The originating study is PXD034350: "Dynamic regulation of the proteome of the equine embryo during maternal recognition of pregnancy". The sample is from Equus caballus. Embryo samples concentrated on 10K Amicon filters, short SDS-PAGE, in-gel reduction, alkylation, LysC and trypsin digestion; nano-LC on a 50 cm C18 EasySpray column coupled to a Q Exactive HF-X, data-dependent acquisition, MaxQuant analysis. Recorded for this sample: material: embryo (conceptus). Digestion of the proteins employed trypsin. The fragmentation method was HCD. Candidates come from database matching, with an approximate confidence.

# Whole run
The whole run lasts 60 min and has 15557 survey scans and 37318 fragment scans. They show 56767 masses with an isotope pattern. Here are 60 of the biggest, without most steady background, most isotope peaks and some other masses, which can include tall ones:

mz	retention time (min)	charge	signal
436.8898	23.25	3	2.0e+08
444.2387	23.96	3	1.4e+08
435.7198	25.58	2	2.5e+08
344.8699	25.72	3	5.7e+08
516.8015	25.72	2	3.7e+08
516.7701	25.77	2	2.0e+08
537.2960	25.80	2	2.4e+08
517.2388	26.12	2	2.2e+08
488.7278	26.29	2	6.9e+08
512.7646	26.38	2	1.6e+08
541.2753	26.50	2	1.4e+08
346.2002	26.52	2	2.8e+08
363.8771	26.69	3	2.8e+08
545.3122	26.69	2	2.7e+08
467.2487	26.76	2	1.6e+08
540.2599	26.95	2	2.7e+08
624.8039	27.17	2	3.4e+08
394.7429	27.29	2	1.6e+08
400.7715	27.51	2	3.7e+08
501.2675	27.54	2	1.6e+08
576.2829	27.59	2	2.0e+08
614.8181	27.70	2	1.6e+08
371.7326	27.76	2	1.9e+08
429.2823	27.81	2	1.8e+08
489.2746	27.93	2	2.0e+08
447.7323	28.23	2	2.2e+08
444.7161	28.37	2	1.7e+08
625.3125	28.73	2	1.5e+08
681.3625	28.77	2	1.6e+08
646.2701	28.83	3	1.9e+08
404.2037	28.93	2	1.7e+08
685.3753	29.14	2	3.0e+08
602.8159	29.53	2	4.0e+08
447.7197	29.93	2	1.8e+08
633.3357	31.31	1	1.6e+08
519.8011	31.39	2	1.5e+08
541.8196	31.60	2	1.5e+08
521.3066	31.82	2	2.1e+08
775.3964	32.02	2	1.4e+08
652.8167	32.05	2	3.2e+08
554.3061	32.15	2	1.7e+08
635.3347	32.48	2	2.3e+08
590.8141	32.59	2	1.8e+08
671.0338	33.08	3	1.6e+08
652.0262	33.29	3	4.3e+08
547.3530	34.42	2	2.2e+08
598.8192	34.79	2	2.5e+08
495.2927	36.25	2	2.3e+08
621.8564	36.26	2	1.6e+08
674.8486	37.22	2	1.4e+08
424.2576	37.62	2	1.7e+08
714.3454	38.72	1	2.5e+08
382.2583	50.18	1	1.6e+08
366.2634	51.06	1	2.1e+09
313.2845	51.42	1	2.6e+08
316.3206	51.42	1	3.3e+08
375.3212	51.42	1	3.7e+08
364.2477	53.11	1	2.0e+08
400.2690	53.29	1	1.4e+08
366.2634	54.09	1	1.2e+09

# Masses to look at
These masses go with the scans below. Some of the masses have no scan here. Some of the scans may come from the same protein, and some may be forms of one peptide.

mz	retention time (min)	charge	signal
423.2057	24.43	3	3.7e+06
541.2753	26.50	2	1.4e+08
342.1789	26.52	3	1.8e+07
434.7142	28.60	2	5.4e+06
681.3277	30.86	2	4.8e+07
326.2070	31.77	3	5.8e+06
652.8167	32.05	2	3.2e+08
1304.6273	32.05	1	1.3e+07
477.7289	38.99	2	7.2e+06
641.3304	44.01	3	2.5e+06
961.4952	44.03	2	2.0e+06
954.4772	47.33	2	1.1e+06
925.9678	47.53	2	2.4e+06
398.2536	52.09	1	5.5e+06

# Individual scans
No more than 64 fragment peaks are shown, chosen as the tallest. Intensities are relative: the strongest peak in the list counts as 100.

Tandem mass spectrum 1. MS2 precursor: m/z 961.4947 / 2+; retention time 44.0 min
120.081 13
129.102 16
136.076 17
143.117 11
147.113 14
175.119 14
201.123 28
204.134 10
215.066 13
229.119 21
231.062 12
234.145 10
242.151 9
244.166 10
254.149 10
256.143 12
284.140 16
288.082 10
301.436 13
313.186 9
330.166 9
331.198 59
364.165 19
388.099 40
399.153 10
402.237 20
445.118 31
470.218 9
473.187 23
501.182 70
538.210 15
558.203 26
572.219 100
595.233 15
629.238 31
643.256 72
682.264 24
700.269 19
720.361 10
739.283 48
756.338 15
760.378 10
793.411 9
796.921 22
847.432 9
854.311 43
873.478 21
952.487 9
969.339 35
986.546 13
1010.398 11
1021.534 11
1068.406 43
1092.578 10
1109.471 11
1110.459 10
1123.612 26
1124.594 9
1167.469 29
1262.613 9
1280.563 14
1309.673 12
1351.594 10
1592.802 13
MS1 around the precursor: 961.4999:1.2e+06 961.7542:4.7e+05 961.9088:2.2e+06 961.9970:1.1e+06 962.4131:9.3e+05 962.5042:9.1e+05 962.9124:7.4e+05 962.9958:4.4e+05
Marked peaks:
- y1, 147.113
- y2, 234.145
- y3, 331.198
- y4, 402.237
- y7, 760.378
- y8, 873.478
- y9, 986.546
- y10, 1123.612
- y11, 1309.673
- y13, 1592.802
- y13²⁺, 796.921
- y14²⁺, 847.432
- b2, 229.119
- b3, 330.166
- y1-H2O, 129.102
- y3-H2O, 313.186
- a2, 201.123
- prec-H2O²⁺, 952.487
- int(PWW), 470.218
- int(PWWHI), 720.361
Ranking:
#1 DITPWWHIITQEAPSK (prob. 0.99)

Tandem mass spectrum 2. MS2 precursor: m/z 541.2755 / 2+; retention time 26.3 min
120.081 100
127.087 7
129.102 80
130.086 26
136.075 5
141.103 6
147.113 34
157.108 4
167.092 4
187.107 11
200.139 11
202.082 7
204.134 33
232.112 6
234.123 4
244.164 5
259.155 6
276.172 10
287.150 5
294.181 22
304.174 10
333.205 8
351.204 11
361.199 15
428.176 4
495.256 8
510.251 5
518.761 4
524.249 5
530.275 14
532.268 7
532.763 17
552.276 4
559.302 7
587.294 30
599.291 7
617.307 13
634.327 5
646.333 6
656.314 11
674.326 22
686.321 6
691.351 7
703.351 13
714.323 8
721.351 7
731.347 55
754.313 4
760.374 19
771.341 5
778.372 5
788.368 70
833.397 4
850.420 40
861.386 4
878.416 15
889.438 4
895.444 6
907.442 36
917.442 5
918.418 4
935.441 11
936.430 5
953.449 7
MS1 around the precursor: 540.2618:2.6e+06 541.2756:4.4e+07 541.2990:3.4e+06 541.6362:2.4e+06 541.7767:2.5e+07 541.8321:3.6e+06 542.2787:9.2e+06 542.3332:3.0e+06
Marked peaks:
- y1, 147.113
- y2, 294.181
- y4, 495.256
- y6, 778.372
- b2, 304.174
- b4, 587.294
- b5, 674.326
- b6, 788.368
- b7, 935.441
- y1-H2O, 129.102
- y1-NH3, 130.086
- y2-H2O, 276.172
- b2-NH3, 287.150
- b5-H2O, 656.314
- b6-NH3, 771.341
- b7-NH3, 918.418
- a4, 559.302
- a5, 646.333
- a6, 760.374
- a7, 907.442
- prec-H2O²⁺, 532.268
- prec-NH3²⁺, 532.763
- int(SN), 202.082
- Imm-F, 120.081
Ranking:
#1 RFPE[+57.0215]SNFK (prob. 0.40)
#2 [+57.0215]-RFPESNFK (prob. 0.25)
Positional isomers that this scan does not fully resolve.

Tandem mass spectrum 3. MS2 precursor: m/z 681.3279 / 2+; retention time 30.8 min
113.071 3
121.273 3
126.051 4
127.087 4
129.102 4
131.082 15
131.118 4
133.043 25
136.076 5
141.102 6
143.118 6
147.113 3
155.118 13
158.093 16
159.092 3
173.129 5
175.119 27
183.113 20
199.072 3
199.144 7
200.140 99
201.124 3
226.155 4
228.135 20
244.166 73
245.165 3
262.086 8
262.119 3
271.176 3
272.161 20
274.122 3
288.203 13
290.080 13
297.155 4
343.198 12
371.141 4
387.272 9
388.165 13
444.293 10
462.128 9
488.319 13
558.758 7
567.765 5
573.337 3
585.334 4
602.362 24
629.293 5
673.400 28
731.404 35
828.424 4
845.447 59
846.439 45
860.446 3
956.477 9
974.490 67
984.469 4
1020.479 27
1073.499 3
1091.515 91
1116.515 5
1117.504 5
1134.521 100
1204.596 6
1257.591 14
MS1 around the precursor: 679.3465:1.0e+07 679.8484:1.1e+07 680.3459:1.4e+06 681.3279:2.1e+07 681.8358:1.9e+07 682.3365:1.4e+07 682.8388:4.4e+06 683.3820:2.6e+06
Marked peaks:
- y1, 175.119
- y2, 288.203
- y3, 387.272
- y4, 488.319
- y5, 602.362
- y6, 673.400
- y7, 845.447
- y8, 974.490
- y9, 1134.521
- y9²⁺, 567.765
- b2, 228.135
- b3, 388.165
- y1-NH3, 158.093
- y2-NH3, 271.176
- y5-NH3, 585.334
- y7-NH3, 828.424
- y8-H2O, 956.477
- y9-H2O, 1116.515
- y9-NH3, 1117.504
- y9-H2O²⁺, 558.758
- b3-NH3, 371.141
- a2, 200.140
- int(TV-CO), 173.129
- int(TV-H2O), 183.113
- int(TV), 201.124
- int(C[+57.0215]E-CO), 262.086
- int(LC[+57.0215]), 274.122
- int(C[+57.0215]E), 290.080
- int(C[+57.0215]ED[+57.0215]), 462.128
- Imm-C(cam), 133.043
Ranking:
#1 NLC[+57.0215]ED[+57.0215]ANTVLR (prob. 0.75)

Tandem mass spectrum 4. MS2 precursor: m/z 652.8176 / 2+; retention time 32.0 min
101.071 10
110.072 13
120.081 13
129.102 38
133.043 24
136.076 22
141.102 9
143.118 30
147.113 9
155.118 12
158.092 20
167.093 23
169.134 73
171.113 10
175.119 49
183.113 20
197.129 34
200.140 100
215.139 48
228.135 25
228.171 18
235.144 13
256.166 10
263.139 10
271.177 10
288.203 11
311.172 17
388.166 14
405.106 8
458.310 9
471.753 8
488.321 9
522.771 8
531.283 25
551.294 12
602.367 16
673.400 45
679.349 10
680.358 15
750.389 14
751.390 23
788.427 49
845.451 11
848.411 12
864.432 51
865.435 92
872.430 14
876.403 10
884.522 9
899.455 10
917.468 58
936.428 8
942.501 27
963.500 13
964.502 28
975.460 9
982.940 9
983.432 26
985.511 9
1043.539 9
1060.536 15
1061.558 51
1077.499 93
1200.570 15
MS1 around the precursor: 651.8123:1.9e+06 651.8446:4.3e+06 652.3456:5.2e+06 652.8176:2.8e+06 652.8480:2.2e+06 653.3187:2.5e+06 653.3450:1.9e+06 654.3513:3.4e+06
Marked peaks:
- y1, 175.119
- y2, 288.203
- y4, 488.321
- y5, 602.367
- y6, 673.400
- y7, 788.427
- y8, 917.468
- y9, 1077.499
- b2, 228.135
- b3, 388.166
- y1-NH3, 158.092
- y2-NH3, 271.177
- y8-H2O, 899.455
- a2, 200.140
- int(C[+57.0215]ED), 405.106
- Imm-C(cam), 133.043
Ranking:
#1 NLC[+57.0215]EDANTVLR (prob. 0.99)

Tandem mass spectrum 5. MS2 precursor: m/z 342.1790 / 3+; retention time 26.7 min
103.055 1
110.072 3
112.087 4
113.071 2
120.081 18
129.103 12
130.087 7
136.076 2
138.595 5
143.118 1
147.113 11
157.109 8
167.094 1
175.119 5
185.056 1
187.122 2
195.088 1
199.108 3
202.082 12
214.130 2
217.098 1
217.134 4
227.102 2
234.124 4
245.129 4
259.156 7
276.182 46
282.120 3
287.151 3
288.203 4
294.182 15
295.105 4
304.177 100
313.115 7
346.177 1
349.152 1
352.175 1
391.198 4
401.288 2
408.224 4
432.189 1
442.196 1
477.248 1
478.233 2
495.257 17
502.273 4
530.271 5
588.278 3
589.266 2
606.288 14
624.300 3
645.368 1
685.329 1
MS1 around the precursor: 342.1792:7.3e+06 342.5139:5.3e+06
Marked peaks:
- y1, 147.113
- y2, 294.182
- y3, 408.224
- y4, 495.257
- y5, 624.300
- b2, 304.177
- b4, 530.271
- y1-H2O, 129.103
- y1-NH3, 130.087
- y3-NH3, 391.198
- y4-H2O, 477.248
- y4-NH3, 478.233
- y5-H2O, 606.288
- y6-H2O²⁺, 352.175
- b2-NH3, 287.151
- a2, 276.182
- int(PE-CO), 199.108
- int(SN), 202.082
- int(FP-CO), 217.134
- int(PE), 227.102
- int(FP), 245.129
- int(SNF), 349.152
- Imm-R-NH3, 112.087
- Imm-F, 120.081
Ranking:
#1 RFPESNFK (prob. 0.99)

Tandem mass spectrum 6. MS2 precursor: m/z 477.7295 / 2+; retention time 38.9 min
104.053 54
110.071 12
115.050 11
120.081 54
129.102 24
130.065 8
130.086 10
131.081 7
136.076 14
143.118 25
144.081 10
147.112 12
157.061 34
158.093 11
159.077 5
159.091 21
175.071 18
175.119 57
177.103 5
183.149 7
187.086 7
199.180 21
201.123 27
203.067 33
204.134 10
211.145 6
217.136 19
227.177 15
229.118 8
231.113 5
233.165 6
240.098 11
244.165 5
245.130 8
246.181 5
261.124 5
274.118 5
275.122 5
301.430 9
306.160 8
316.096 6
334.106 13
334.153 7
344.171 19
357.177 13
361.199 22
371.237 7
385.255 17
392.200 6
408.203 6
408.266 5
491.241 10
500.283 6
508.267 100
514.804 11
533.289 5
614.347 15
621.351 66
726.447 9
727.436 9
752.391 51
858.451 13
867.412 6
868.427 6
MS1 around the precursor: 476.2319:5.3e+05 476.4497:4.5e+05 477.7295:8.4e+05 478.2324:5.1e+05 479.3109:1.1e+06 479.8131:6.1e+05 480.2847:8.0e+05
Marked peaks:
- y1, 175.119
- y2, 361.199
- y3, 508.267
- y4, 621.351
- y5, 752.391
- y6, 867.412
- b2, 203.067
- b3, 334.106
- y1-NH3, 158.093
- y2-NH3, 344.171
- y3-NH3, 491.241
- b3-H2O, 316.096
- a2, 175.071
- int(MI-CO), 217.136
- int(MI), 245.130
- int(FW-CO), 306.160
- int(FW), 334.153
- int(MIF), 392.200
- Imm-M, 104.053
- Imm-F, 120.081
- Imm-W, 159.091
Ranking:
#1 SDMIFWR (prob. 0.99)

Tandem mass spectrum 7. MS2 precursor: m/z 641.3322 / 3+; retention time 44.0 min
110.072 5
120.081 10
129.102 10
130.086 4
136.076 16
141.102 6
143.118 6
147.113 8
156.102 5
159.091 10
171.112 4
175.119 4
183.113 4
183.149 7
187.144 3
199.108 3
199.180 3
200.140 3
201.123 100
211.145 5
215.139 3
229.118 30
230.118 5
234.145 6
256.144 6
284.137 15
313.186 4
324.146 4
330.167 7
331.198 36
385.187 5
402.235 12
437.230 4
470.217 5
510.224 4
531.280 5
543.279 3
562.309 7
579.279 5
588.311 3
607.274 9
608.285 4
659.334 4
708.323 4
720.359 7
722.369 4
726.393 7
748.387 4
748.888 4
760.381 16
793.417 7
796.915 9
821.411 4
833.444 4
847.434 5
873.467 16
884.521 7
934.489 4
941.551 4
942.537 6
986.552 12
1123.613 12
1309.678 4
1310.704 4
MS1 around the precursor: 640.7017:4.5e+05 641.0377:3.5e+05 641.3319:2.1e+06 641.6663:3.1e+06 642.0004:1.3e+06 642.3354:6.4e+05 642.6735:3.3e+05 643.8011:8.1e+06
Same neutral mass as scan 1, in a different charge state and at about the same time. Recurring here: that scan's y4, y7, y8, y9, y10, y11, y13²⁺ and y14²⁺.
Marked peaks:
- y1, 147.113
- y2, 234.145
- y3, 331.198
- y4, 402.235
- y5, 531.280
- y6, 659.334
- y7, 760.381
- y8, 873.467
- y9, 986.552
- y10, 1123.613
- y10²⁺, 562.309
- y11, 1309.678
- y12²⁺, 748.387
- y13²⁺, 796.915
- y14²⁺, 847.434
- b2, 229.118
- b3, 330.167
- y1-H2O, 129.102
- y1-NH3, 130.086
- y3-H2O, 313.186
- a2, 201.123
- int(TP-CO), 171.112
- int(IT-CO), 187.144
- int(TP), 199.108
- int(IT), 215.139
- int(PW-CO), 256.144
- int(PW), 284.137
- int(WH), 324.146
- int(TPW), 385.187
- int(WHI), 437.230
- int(PWW), 470.217
- int(WWH), 510.224
- int(PWWH), 607.274
- int(PWWHI), 720.359
- int(PWWHII), 833.444
- Imm-H, 110.072
- Imm-W, 159.091
- y12²⁺+i, 748.888
Ranking:
#1 DITPWWHIITQEAPSK (prob. 0.99)

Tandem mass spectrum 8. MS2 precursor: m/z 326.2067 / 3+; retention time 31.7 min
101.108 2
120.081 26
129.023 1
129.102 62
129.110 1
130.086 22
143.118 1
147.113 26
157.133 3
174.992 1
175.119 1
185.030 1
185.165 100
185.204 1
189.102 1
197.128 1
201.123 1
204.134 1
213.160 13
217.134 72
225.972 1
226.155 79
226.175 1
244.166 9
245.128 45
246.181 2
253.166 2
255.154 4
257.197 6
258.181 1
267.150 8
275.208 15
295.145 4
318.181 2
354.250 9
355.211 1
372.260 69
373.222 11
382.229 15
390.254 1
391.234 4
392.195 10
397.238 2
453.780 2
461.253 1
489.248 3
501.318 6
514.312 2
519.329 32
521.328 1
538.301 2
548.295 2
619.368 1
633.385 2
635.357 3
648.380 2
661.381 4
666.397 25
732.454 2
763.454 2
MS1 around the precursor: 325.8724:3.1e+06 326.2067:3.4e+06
Marked peaks:
- y1, 147.113
- y2, 275.208
- y3, 372.260
- y4, 519.329
- y5, 666.397
- y6, 763.454
- y6²⁺, 382.229
- y6³⁺, 255.154
- b2, 213.160
- y1-H2O, 129.102
- y1-NH3, 130.086
- y2-H2O, 257.197
- y2-NH3, 258.181
- y3-H2O, 354.250
- y4-H2O, 501.318
- a2, 185.165
- int(PF-CO), 217.134
- int(PK), 226.155
- int(PF), 245.128
- int(FF-CO), 267.150
- int(FF), 295.145
- int(FPK), 373.222
- int(PFF), 392.195
- int(PFFP), 489.248
- Imm-K, 101.108
- Imm-F, 120.081
Ranking:
#1 VIPFFPKK selected as M+1 (prob. 0.99)

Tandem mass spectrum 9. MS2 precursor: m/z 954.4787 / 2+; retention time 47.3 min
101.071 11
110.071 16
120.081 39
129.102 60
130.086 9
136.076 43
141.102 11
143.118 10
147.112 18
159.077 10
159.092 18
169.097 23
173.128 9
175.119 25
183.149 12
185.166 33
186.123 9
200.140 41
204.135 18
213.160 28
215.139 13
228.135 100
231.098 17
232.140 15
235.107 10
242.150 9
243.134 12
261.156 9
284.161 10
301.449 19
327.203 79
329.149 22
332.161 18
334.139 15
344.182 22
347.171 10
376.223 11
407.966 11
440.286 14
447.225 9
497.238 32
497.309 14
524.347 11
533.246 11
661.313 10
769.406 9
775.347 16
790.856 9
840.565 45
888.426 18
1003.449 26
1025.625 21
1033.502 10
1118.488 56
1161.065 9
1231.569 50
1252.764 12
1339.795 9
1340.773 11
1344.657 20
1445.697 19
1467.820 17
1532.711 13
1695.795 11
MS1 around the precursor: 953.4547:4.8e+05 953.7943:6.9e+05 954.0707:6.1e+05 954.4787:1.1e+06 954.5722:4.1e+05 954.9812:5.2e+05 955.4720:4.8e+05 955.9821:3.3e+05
Marked peaks:
- y1, 175.119
- y2, 347.171
- y3, 533.246
- y4, 661.313
- y5, 775.347
- y6, 888.426
- y7, 1003.449
- y8, 1118.488
- y9, 1231.569
- y10, 1344.657
- y11, 1445.697
- y12, 1532.711
- y13, 1695.795
- b2, 213.160
- b3, 376.223
- a2, 185.166
- Imm-Q, 101.071
- Imm-Y, 136.076
- Imm-W, 159.092
Ranking:
#1 LVYSTLIDDLNQWD[+57.0215]R (prob. 0.75)

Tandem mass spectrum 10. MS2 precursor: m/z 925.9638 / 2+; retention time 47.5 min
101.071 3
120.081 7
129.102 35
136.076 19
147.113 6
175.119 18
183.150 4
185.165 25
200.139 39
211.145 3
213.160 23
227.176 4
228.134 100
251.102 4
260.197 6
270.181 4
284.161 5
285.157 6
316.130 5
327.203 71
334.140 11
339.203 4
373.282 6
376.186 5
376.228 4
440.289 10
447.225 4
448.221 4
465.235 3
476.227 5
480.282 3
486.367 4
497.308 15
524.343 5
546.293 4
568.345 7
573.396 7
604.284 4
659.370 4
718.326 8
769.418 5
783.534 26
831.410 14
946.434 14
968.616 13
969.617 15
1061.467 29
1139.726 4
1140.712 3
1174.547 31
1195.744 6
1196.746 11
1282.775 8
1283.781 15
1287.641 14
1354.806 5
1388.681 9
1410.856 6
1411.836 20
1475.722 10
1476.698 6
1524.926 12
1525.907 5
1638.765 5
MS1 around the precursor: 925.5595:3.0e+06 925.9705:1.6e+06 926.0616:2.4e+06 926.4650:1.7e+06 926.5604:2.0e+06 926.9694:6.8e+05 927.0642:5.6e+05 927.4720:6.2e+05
Marked peaks:
- y1, 175.119
- y3, 476.227
- y4, 604.284
- y5, 718.326
- y6, 831.410
- y7, 946.434
- y8, 1061.467
- y9, 1174.547
- y10, 1287.641
- y11, 1388.681
- y12, 1475.722
- y13, 1638.765
- b2, 213.160
- b3, 376.228
- b5-H2O, 546.293
- b6-H2O, 659.370
- a2, 185.165
- int(YSTL), 465.235
- Imm-Q, 101.071
- Imm-Y, 136.076
Ranking:
#1 LVYSTLIDDLNQWDR (prob. 0.99)

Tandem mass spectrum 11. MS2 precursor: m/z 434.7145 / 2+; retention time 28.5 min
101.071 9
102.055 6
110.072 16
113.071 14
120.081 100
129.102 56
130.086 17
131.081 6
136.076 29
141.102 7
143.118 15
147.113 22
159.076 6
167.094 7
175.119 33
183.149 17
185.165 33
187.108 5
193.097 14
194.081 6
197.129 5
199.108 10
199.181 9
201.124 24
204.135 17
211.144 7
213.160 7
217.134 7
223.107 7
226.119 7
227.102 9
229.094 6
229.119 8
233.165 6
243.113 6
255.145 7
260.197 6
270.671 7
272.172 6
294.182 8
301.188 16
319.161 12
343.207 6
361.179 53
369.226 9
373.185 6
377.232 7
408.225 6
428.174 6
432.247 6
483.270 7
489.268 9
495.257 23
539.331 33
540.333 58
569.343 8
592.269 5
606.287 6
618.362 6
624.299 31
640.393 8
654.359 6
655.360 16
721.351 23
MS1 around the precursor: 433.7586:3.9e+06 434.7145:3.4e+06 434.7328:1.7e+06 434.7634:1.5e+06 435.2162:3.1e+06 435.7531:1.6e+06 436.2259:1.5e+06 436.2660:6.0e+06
Against scan 5, the neutral mass is about 156.10 Da lighter. Shared peaks include scan 5's y1, y2, y3, y4 and y5.
Marked peaks:
- y1, 147.113
- y2, 294.182
- y3, 408.225
- y4, 495.257
- y5, 624.299
- y6, 721.351
- y6²⁺, 361.179
- y1-H2O, 129.102
- y1-NH3, 130.086
- y5-H2O, 606.287
- a2, 217.134
- Imm-E, 102.055
- Imm-F, 120.081
Ranking:
#1 FPESNFK (prob. 0.99)

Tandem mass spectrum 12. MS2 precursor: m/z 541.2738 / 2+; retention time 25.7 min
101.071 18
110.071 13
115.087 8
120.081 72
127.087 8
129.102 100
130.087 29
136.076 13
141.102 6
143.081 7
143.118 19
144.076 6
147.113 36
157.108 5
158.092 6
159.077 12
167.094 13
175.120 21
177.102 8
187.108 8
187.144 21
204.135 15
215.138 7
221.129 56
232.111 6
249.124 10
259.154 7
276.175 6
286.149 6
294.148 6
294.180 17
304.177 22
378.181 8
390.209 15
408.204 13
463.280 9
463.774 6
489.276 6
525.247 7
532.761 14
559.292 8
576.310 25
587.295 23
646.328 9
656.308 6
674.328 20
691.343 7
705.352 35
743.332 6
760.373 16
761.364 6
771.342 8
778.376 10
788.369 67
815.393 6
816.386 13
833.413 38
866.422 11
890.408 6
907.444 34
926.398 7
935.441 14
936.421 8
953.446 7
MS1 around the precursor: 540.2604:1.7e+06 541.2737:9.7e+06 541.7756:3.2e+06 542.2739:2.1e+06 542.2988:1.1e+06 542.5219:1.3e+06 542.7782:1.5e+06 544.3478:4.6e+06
Against scan 5, the neutral mass is about 57.02 Da heavier. The peaks in common include that scan's b2, y1 and y2. Moved by the same mass: that scan's b4 to 587.295.
Marked peaks:
- y1, 147.113
- y2, 294.180
- y6, 778.376
- b2, 304.177
- b4, 587.295
- b4²⁺, 294.148
- b5, 674.328
- b6, 788.369
- b7, 935.441
- y1-H2O, 129.102
- y1-NH3, 130.087
- y6-H2O, 760.373
- y7-H2O, 907.444
- b5-H2O, 656.308
- b6-NH3, 771.342
- a5, 646.328
- prec-NH3²⁺, 532.761
- Imm-F, 120.081
Ranking:
#1 RFPE[+57.0215]SNFK (prob. 0.75)

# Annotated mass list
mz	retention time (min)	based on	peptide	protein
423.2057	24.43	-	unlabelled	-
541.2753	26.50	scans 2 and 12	RFPE[+57.0215]SNFK (uncertain)	Uncharacterized protein (A0A9L0RG39), if the peptide is right
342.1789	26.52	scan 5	RFPESNFK	Uncharacterized protein (A0A9L0RG39)
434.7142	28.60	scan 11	FPESNFK	Uncharacterized protein (A0A9L0RG39)
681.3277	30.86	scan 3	NLC[+57.0215]ED[+57.0215]ANTVLR (uncertain)	Uncharacterized protein (A0A9L0RG39), if the peptide is right
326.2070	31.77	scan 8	VIPFFPKK selected as M+1	Uncharacterized protein (A0A9L0RG39)
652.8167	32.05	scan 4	NLC[+57.0215]EDANTVLR	Uncharacterized protein (A0A9L0RG39)
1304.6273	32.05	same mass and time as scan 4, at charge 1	NLC[+57.0215]EDANTVLR	Uncharacterized protein (A0A9L0RG39)
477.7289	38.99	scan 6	SDMIFWR	Uncharacterized protein (A0A9L0RG39)
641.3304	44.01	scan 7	DITPWWHIITQEAPSK	Uncharacterized protein (A0A9L0RG39)
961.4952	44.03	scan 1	DITPWWHIITQEAPSK	Uncharacterized protein (A0A9L0RG39)
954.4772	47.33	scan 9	LVYSTLIDDLNQWD[+57.0215]R (uncertain)	Uncharacterized protein (A0A9L0RG39), if the peptide is right
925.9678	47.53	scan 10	LVYSTLIDDLNQWDR	Uncharacterized protein (A0A9L0RG39)
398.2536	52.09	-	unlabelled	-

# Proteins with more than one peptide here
- Scans 1, 4, 5, 6, 7, 8, 10 and 11: 7 peptides of Uncharacterized protein (LOC102148236, A0A9L0RG39). These scans cover residues 112-118, 129-139, 146-184 and 189-196 of its 394 residues. Scans 2, 3, 9 and 12 may belong here too.